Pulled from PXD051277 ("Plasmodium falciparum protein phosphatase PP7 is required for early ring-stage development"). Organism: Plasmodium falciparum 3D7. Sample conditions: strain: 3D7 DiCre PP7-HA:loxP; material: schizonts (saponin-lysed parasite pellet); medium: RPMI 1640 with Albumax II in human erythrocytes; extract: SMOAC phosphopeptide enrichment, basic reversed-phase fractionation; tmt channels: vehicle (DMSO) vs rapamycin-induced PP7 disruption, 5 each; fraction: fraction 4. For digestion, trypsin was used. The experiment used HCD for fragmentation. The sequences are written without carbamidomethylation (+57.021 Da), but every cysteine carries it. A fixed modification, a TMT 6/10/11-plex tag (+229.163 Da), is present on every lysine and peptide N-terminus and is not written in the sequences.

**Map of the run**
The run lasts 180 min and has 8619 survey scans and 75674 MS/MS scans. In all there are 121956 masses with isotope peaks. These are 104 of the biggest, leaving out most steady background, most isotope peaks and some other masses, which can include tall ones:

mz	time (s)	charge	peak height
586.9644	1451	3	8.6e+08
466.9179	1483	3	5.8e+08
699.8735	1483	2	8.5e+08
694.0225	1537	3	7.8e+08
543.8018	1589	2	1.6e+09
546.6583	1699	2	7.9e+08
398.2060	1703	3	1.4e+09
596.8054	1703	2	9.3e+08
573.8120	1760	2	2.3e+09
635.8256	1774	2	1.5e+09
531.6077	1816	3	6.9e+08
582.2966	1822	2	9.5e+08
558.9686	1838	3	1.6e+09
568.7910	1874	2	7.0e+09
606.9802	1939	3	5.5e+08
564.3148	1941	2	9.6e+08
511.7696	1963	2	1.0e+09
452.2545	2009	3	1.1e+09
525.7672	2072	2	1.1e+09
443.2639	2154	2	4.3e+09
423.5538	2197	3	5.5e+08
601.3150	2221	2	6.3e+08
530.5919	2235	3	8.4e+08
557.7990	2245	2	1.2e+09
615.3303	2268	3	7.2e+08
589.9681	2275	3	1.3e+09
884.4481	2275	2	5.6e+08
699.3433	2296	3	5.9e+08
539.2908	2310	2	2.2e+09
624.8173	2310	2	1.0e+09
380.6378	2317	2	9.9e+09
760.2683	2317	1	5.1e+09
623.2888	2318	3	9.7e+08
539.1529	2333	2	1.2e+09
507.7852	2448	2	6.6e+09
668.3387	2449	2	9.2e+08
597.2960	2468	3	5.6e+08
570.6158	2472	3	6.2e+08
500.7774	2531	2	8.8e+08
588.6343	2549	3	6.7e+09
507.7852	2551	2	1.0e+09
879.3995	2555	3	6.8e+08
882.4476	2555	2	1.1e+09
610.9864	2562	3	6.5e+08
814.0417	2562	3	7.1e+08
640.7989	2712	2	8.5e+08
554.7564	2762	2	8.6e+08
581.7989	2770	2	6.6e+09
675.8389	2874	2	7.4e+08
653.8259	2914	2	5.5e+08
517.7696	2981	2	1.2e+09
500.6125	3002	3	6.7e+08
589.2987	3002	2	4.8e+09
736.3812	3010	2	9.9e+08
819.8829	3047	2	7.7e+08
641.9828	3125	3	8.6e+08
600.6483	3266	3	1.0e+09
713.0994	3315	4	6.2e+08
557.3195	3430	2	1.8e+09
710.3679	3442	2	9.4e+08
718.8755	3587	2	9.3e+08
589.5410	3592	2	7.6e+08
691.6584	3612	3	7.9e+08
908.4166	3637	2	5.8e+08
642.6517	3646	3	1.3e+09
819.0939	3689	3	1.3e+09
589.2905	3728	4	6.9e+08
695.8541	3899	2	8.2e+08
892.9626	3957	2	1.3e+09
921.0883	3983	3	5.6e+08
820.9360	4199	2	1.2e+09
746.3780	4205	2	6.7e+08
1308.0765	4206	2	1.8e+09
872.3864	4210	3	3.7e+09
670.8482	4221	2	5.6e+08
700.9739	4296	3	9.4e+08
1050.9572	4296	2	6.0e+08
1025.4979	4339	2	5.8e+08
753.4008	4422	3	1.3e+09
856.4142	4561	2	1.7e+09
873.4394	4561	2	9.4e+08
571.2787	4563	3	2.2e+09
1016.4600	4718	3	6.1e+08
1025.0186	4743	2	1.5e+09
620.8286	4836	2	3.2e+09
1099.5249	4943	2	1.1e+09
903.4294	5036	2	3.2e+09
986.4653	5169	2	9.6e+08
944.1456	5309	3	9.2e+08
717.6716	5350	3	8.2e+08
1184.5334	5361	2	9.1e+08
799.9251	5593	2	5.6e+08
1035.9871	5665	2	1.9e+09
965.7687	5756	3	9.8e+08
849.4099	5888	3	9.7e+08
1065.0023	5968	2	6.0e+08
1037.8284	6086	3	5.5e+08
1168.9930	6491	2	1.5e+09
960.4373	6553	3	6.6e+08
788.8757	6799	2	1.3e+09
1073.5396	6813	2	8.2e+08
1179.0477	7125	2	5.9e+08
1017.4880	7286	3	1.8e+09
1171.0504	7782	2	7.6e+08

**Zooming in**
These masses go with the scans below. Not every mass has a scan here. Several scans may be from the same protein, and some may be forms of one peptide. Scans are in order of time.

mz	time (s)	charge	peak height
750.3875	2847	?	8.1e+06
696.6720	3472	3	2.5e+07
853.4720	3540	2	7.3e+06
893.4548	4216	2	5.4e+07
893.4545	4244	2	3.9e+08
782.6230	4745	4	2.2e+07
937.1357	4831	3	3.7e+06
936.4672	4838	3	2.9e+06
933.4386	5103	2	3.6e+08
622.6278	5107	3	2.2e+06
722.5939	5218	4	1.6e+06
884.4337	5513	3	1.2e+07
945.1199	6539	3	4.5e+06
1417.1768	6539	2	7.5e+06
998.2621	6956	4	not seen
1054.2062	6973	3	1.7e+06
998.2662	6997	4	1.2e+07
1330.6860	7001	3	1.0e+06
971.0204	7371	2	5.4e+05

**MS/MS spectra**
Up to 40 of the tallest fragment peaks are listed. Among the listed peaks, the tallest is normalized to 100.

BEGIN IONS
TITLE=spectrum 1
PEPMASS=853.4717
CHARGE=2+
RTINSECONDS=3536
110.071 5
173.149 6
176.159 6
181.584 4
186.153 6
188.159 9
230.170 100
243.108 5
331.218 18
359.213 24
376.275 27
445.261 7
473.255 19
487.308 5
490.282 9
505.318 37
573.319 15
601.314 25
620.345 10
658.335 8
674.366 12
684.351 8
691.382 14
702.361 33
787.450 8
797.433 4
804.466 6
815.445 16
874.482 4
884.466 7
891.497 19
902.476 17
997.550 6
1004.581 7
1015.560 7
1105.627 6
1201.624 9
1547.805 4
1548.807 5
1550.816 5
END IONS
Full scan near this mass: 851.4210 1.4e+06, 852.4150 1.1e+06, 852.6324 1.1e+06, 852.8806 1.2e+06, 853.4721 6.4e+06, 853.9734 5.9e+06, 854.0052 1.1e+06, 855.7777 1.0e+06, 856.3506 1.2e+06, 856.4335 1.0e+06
Suggested sequence: ENQTISLADEK - 0.99
Source protein: Inner membrane complex protein 1g, putative (PF3D7_0525800, Q8I3K7)
Fragment matches: tag ion 230.170; internal NQ 243.108; a1+ 331.218; b1+ 359.213; y1+ 376.275; a2+ 445.261; b2+ 473.255; y2-H2O+ 487.308; y2+ 505.318; a3+ 573.319; b3+ 601.314; y3+ 620.345; y10++ 674.366; b4-H2O+ 684.351; y4+ 691.382; b4+ 702.361; a5+ 787.450; b5-H2O+ 797.433; y5+ 804.466; b5+ 815.445; a6+ 874.482; b6-H2O+ 884.466; y6+ 891.497; b6+ 902.476; b7-H2O+ 997.550; y7+ 1004.581; b7+ 1015.560; y8+ 1105.627; b9+ 1201.624

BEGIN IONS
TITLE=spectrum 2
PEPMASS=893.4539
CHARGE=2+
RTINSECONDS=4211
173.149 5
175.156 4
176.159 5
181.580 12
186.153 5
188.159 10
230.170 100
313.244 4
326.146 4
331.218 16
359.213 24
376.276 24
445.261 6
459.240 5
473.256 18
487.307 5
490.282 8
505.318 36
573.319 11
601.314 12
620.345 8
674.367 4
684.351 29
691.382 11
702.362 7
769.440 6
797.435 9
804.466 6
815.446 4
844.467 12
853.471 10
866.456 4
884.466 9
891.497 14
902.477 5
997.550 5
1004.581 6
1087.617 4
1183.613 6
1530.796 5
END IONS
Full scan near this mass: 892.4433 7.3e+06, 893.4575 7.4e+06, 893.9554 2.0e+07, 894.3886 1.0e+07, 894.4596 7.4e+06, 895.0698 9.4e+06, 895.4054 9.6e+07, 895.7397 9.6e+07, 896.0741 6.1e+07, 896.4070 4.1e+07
Relative to scan 1, this peptide measures about 79.96 Da heavier. The peaks in common include scan 1's b3+, y1+, y2+, y3+, y4+, y5+, y6+ and y7+.
Suggested sequence: ENQT[Phospho]ISLADEK - 0.60 / ENQTIS[Phospho]LADEK - 0.35
Source protein: Inner membrane complex protein 1g, putative (PF3D7_0525800, Q8I3K7)
Fragment matches, assuming the first: tag ion 230.170; a1+ 331.218; b1+ 359.213; y1+ 376.276; a2+ 445.261; b2+ 473.256; y2-H2O+ 487.307; y2+ 505.318; a3+ 573.319; b3+ 601.314; y3+ 620.345; b4-H3PO4+ 684.351; y4+ 691.382; b5-H3PO4+ 797.435; y5+ 804.466; p-H3PO4++ 844.467; y6+ 891.497; b7-H3PO4+ 997.550; y7+ 1004.581; y8-H3PO4+ 1087.617; b9-H3PO4+ 1183.613

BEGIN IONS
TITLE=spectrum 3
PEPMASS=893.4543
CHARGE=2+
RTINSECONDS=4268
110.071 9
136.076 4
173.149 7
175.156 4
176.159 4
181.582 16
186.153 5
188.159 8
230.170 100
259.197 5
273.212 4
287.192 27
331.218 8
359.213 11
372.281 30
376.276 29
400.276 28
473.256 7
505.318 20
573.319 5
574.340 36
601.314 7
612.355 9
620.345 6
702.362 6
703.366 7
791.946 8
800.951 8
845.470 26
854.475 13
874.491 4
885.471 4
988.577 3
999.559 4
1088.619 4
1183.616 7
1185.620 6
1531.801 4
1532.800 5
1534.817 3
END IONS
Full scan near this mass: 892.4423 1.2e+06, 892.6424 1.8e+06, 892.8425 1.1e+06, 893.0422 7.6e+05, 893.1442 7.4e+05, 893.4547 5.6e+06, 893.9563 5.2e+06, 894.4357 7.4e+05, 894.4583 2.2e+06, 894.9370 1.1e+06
Compared with scan 1, the neutral mass is about 79.97 Da heavier. Recurring here: scan 1's b1+, b2+, b3+, b4+, y1+, y2+ and y3+.
Suggested sequence: ENQTIS[Phospho]LADEK - 0.95
Source protein: Inner membrane complex protein 1g, putative (PF3D7_0525800, Q8I3K7)
Fragment matches: tag ion 230.170; a1+ 331.218; b1+ 359.213; y1+ 376.276; b2+ 473.256; y2+ 505.318; a3+ 573.319; b3+ 601.314; y3+ 620.345; b4+ 702.362; b9-H3PO4+ 1183.616

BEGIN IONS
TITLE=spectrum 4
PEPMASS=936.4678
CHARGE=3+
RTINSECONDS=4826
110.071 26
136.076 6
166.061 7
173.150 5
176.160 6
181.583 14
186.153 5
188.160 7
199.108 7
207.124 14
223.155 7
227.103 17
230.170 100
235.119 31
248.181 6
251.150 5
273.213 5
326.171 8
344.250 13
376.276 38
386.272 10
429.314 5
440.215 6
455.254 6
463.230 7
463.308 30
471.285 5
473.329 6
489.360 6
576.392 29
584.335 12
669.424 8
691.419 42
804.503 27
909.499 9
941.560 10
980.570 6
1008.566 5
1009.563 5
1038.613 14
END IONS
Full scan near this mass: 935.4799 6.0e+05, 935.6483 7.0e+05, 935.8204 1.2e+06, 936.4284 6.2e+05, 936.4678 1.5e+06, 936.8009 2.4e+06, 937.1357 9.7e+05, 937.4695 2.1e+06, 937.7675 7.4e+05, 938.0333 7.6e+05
Suggested sequence: RES[Phospho]IM[Oxidation]EVPEVNCPHIDISK - 0.99
Source protein: Inner membrane complex protein 1g, putative (PF3D7_0525800, Q8I3K7)
Fragment matches: H immonium 110.071; internal PE-CO 199.108; internal PH-CO 207.124; y2-H2O++ 223.155; internal PE 227.103; tag ion 230.170; internal PH 235.119; internal HI 251.150; internal EVP 326.171; y1+ 376.276; b1+ 386.272; internal PEVN 440.215; internal PHID 463.230; y2+ 463.308; y6++ 471.285; y3+ 576.392; b3-H3PO4+ 584.335; y4+ 691.419; y5+ 804.503; y6+ 941.560; y7+ 1038.613

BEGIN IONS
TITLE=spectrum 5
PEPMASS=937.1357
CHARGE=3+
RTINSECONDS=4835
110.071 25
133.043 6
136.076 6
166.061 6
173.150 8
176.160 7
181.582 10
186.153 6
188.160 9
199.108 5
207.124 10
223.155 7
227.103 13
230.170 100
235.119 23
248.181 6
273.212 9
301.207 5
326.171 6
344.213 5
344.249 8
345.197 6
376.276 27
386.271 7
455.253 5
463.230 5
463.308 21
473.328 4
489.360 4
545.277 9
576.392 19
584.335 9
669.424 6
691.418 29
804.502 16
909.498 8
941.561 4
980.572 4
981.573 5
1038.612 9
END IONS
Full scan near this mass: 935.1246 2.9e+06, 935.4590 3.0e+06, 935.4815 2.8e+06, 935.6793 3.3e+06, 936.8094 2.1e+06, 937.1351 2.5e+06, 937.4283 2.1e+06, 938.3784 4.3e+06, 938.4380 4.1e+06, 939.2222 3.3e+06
Suggested sequence: RES[Phospho]IM[Oxidation]EVPEVNCPHIDISK as its M+2 isotope - 0.99
Source protein: Inner membrane complex protein 1g, putative (PF3D7_0525800, Q8I3K7)
Fragment matches: H immonium 110.071; C(cam) immonium 133.043; y2-H2O++ 223.155; tag ion 230.170; internal EVP 326.171; y1+ 376.276; b1+ 386.271; internal PHID 463.230; y2+ 463.308; y3+ 576.392; b3-H3PO4+ 584.335; y4+ 691.418; y5+ 804.502; y6+ 941.561; y7+ 1038.612

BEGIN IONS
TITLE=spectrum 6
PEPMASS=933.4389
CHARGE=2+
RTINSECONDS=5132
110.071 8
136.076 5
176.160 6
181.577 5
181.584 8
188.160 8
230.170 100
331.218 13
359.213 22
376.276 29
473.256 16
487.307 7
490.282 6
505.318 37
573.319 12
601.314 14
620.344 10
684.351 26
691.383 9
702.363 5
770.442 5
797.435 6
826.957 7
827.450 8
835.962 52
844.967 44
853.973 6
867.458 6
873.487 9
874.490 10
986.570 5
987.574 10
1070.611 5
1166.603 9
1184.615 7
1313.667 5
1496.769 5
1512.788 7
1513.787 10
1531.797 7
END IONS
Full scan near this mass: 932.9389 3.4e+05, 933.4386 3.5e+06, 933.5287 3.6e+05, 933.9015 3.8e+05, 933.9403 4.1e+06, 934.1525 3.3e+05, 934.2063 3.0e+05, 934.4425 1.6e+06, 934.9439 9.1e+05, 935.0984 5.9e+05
Compared with scan 3, this peptide measures about 79.97 Da heavier. Recurring here: that scan's b1+, b2+, b3+, y1+, y2+ and y3+.
Suggested sequence: ENQT[Phospho]IS[Phospho]LADEK - 0.99
Source protein: Inner membrane complex protein 1g, putative (PF3D7_0525800, Q8I3K7)
Fragment matches: tag ion 230.170; a1+ 331.218; b1+ 359.213; y1+ 376.276; b2+ 473.256; y2-H2O+ 487.307; y2+ 505.318; a3+ 573.319; b3+ 601.314; y3+ 620.344; b4-H3PO4+ 684.351; y4+ 691.383; b5-H3PO4+ 797.435; y6-H3PO4+ 873.487; y6-H3PO4+ M+1 874.490; y7-H3PO4+ 986.570

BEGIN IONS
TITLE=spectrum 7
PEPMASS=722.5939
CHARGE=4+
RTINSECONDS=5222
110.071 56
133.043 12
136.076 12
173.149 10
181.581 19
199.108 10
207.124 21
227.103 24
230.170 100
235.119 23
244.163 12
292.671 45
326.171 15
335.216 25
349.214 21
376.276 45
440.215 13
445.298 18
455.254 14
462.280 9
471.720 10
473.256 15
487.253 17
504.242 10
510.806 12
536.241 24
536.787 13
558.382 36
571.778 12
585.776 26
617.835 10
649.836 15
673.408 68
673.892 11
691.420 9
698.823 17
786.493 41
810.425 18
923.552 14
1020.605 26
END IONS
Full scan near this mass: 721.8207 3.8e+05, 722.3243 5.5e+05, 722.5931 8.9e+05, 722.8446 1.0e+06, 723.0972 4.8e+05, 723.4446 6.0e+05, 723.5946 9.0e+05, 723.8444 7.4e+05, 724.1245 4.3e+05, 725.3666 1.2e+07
Suggested sequence: RES[Phospho]IM[Oxidation]EVPEVNCPHIDIS[Phospho]K - 0.99
Source protein: Inner membrane complex protein 1g, putative (PF3D7_0525800, Q8I3K7)
Fragment matches: H immonium 110.071; C(cam) immonium 133.043; internal PE-CO 199.108; internal PH-CO 207.124; internal PE 227.103; tag ion 230.170; internal PH 235.119; b3-H3PO4++ 292.671; internal EVP 326.171; b4-H3PO4++ 349.214; y1+ 376.276; internal PEVN 440.215; y2-H3PO4+ 445.298; y6-H3PO4++ 462.280; b5++ 471.720; b6-H3PO4++ 487.253; y7-H3PO4++ 510.806; b6++ 536.241; b7-H3PO4++ 536.787; y3-H3PO4+ 558.382; b7++ 585.776; b9-H3PO4++ 649.836; y4-H3PO4+ 673.408; b9++ 698.823; y5-H3PO4+ 786.493; y12-H3PO4++ 810.425; y6-H3PO4+ 923.552; y7-H3PO4+ 1020.605

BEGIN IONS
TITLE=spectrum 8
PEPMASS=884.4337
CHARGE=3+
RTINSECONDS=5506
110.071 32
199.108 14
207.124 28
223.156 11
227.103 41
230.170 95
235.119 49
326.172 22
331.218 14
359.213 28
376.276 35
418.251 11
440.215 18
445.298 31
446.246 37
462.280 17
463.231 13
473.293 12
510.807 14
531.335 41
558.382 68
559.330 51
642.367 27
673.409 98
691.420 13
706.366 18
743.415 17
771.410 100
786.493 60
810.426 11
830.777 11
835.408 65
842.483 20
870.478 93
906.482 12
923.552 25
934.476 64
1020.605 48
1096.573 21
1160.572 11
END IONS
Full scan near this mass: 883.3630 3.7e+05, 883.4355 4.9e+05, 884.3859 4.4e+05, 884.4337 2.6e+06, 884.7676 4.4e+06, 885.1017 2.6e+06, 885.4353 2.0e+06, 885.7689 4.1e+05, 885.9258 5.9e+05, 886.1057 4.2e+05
Suggested sequence: ESIM[Oxidation]EVPEVNCPHIDIS[Phospho]K - 0.99
Source protein: Inner membrane complex protein 1g, putative (PF3D7_0525800, Q8I3K7)
Fragment matches: H immonium 110.071; internal PE-CO 199.108; internal PH-CO 207.124; y2-H3PO4++ 223.156; internal PE 227.103; tag ion 230.170; internal PH 235.119; internal EVP 326.172; a1+ 331.218; b1+ 359.213; y1+ 376.276; a2+ 418.251; internal PEVN 440.215; y2-H3PO4+ 445.298; b2+ 446.246; y6-H3PO4++ 462.280; internal PHID 463.231; y7-H3PO4++ 510.807; a3+ 531.335; y3-H3PO4+ 558.382; b3+ 559.330; b4-CH4SO+ 642.367; y4-H3PO4+ 673.409; b4+ 706.366; b5-CH4SO+ 771.410; y5-H3PO4+ 786.493; y12-H3PO4++ 810.426; b5+ 835.408; b6-CH4SO+ 870.478; a6+ 906.482; y6-H3PO4+ 923.552; b6+ 934.476; y7-H3PO4+ 1020.605; b8-CH4SO+ 1096.573; b8+ 1160.572

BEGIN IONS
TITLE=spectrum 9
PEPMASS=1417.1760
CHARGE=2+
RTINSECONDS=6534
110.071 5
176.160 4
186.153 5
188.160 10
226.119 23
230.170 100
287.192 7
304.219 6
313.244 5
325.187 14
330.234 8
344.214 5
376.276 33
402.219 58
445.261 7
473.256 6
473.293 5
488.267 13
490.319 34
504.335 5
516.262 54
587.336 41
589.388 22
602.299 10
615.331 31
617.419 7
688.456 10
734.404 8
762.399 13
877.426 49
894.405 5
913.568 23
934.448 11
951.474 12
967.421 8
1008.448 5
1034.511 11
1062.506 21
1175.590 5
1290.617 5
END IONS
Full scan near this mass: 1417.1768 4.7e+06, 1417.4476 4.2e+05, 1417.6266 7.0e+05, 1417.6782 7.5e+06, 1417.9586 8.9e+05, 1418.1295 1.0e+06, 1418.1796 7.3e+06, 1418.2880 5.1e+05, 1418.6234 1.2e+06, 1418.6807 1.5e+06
Suggested sequence: GDNVFDGQIN[Deamidated]GNES[Phospho]YPQVVNK - 0.90
Source protein: Inner membrane complex protein 1g, putative (PF3D7_0525800, Q8I3K7)
Fragment matches: internal PQ 226.119; tag ion 230.170; b1+ 287.192; internal PQV 325.187; y1+ 376.276; b2+ 402.219; y2-NH3+ 473.293; a3+ 488.267; y2+ 490.319; b3+ 516.262; a4+ 587.336; y3+ 589.388; b4+ 615.331; y4+ 688.456; a5+ 734.404; b5+ 762.399; b6+ 877.426; y6+ 913.568; b7+ 934.448; a8+ 1034.511; b8+ 1062.506; b9+ 1175.590; b10+ 1290.617

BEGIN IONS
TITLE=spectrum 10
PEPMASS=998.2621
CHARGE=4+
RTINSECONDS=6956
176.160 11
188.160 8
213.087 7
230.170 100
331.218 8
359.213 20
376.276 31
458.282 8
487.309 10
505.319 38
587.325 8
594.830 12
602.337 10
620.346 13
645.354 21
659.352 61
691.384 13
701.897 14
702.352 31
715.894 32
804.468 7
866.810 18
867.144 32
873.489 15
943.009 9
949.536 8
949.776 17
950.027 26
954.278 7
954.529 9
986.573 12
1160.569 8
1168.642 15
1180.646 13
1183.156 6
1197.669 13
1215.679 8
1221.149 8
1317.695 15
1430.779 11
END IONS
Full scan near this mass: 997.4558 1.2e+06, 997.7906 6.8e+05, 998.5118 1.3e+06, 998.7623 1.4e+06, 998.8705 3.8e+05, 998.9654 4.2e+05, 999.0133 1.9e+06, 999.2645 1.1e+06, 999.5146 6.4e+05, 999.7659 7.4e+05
Compared with scan 6, this peptide measures about 2124.16 Da heavier. The peaks in common include that scan's b1+, y1+, y2+, y3+ and y4+.
Suggested sequence: EVEDKEEIPINELKENQT[Phospho]IS[Phospho]LADEK - 0.99
Source protein: Inner membrane complex protein 1g, putative (PF3D7_0525800, Q8I3K7)
Fragment matches: tag ion 230.170; a1+ 331.218; b1+ 359.213; y1+ 376.276; b2+ 458.282; y2-H2O+ 487.309; y2+ 505.319; b3+ 587.325; b6++ 594.830; y3-H2O+ 602.337; y3+ 620.346; b7++ 659.352; y4+ 691.384; b4+ 702.352; b8++ 715.894; y5+ 804.468; y6-H3PO4+ 873.489; y7-H3PO4+ 986.573; b7+ 1317.695; b8+ 1430.779

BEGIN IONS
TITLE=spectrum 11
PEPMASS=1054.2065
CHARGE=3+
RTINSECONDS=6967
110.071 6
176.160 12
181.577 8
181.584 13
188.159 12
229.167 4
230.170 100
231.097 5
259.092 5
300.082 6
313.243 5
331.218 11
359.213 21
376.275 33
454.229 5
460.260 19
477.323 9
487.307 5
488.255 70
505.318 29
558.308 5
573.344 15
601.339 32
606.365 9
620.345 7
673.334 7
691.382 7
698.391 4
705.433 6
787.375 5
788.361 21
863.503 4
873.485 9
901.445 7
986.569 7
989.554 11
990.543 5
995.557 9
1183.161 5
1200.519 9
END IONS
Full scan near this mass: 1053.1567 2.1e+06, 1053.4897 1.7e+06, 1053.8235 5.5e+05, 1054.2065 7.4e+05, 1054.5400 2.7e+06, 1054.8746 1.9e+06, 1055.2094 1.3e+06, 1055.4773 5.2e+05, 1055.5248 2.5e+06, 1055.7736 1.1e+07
Relative to scan 10, this peptide measures about 829.42 Da lighter. The peaks in common include that scan's b1+, y1+, y2+, y3+ and y4+.
Suggested sequence: EEIPINELKENQT[Phospho]IS[Phospho]LADEK - 0.99
Source protein: Inner membrane complex protein 1g, putative (PF3D7_0525800, Q8I3K7)
Fragment matches: tag ion 230.170; a1+ 331.218; b1+ 359.213; y1+ 376.275; internal PINE 454.229; a2+ 460.260; y2-H2O+ 487.307; b2+ 488.255; y2+ 505.318; a3+ 573.344; b3+ 601.339; y3+ 620.345; y4+ 691.382; b4+ 698.391; y6-H3PO4+ 873.485; y7-H3PO4+ 986.569

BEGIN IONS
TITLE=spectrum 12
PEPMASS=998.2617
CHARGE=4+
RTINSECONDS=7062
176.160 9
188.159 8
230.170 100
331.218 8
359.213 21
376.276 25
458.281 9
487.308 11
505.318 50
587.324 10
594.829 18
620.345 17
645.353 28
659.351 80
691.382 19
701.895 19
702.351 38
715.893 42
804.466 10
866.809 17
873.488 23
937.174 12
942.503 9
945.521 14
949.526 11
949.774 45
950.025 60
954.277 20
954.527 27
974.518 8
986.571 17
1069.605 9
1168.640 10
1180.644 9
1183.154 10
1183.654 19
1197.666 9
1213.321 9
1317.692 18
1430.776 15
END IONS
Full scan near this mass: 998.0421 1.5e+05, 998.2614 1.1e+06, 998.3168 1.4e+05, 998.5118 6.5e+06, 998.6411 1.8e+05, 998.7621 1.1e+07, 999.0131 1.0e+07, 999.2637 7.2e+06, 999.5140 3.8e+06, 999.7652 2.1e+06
Same precursor as scan 10, but 2 min later. Recurring here: that scan's b7++, b8+, b8++, y1+, y2+, y3+, y4+ and y5+.
Suggested sequence: EVEDKEEIPINELKENQT[Phospho]IS[Phospho]LADEK - 0.99
Source protein: Inner membrane complex protein 1g, putative (PF3D7_0525800, Q8I3K7)
Fragment matches: tag ion 230.170; a1+ 331.218; b1+ 359.213; y1+ 376.276; b2+ 458.281; y2-H2O+ 487.308; y2+ 505.318; b3+ 587.324; b6++ 594.829; y3+ 620.345; b7++ 659.351; y4+ 691.382; b4+ 702.351; b8++ 715.893; y5+ 804.466; y6-H3PO4+ 873.488; b12++ 942.503; y7-H3PO4+ 986.571; b7+ 1317.692; b8+ 1430.776

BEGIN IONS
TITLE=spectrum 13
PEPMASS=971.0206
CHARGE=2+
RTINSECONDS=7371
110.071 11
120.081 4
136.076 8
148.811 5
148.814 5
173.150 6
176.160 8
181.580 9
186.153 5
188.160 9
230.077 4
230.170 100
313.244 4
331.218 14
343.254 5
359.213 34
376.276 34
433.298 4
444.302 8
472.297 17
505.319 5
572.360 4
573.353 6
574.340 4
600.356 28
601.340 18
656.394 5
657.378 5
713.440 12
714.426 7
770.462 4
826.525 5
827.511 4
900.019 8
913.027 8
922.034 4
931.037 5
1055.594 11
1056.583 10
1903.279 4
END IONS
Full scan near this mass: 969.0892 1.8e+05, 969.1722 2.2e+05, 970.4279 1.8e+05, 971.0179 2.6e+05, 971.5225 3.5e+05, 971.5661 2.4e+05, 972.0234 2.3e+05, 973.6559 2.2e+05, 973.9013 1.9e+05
Suggested sequence: EIQILNDLT[Phospho]SQ[Deamidated]K - 0.70 / none of these - 0.30
Source protein: Inner membrane complex protein 1g, putative (PF3D7_0525800, Q8I3K7), if the peptide is right
Fragment matches: internal ND 230.077; tag ion 230.170; a1+ 331.218; b1+ 359.213; y1+ 376.276; a2+ 444.302; b2+ 472.297; y2+ 505.319; a3+ 572.360; y3-H2O+ 574.340; b3+ 600.356; b4+ 713.440; b5+ 826.525; p-H3PO4++ 922.034; b7+ 1055.594

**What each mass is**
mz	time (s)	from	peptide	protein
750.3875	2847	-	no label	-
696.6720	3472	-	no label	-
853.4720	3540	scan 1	ENQTISLADEK	Inner membrane complex protein 1g, putative (Q8I3K7)
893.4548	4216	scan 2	ENQT[Phospho]ISLADEK (site uncertain)	Inner membrane complex protein 1g, putative (Q8I3K7)
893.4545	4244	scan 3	ENQTIS[Phospho]LADEK	Inner membrane complex protein 1g, putative (Q8I3K7)
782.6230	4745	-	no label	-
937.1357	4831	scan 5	RES[Phospho]IM[Oxidation]EVPEVNCPHIDISK as its M+2 isotope	Inner membrane complex protein 1g, putative (Q8I3K7)
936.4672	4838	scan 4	RES[Phospho]IM[Oxidation]EVPEVNCPHIDISK	Inner membrane complex protein 1g, putative (Q8I3K7)
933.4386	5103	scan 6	ENQT[Phospho]IS[Phospho]LADEK	Inner membrane complex protein 1g, putative (Q8I3K7)
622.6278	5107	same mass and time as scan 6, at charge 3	ENQT[Phospho]IS[Phospho]LADEK	Inner membrane complex protein 1g, putative (Q8I3K7)
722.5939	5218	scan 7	RES[Phospho]IM[Oxidation]EVPEVNCPHIDIS[Phospho]K	Inner membrane complex protein 1g, putative (Q8I3K7)
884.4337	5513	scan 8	ESIM[Oxidation]EVPEVNCPHIDIS[Phospho]K	Inner membrane complex protein 1g, putative (Q8I3K7)
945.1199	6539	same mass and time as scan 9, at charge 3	GDNVFDGQIN[Deamidated]GNES[Phospho]YPQVVNK	Inner membrane complex protein 1g, putative (Q8I3K7)
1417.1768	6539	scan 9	GDNVFDGQIN[Deamidated]GNES[Phospho]YPQVVNK	Inner membrane complex protein 1g, putative (Q8I3K7)
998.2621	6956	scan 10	EVEDKEEIPINELKENQT[Phospho]IS[Phospho]LADEK	Inner membrane complex protein 1g, putative (Q8I3K7)
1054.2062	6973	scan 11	EEIPINELKENQT[Phospho]IS[Phospho]LADEK	Inner membrane complex protein 1g, putative (Q8I3K7)
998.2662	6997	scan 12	EVEDKEEIPINELKENQT[Phospho]IS[Phospho]LADEK	Inner membrane complex protein 1g, putative (Q8I3K7)
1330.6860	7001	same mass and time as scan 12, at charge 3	EVEDKEEIPINELKENQT[Phospho]IS[Phospho]LADEK	Inner membrane complex protein 1g, putative (Q8I3K7)
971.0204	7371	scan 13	EIQILNDLT[Phospho]SQ[Deamidated]K (uncertain)	Inner membrane complex protein 1g, putative (Q8I3K7), if the peptide is right

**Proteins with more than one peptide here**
- Scans 1, 2, 3, 4, 5, 6, 7, 8, 9, 10, 11 and 12: 6 peptides of Inner membrane complex protein 1g, putative (PF3D7_0525800, Q8I3K7). These scans cover residues 13-33 and 153-196 of its 300 residues. Scan 13 may belong here too.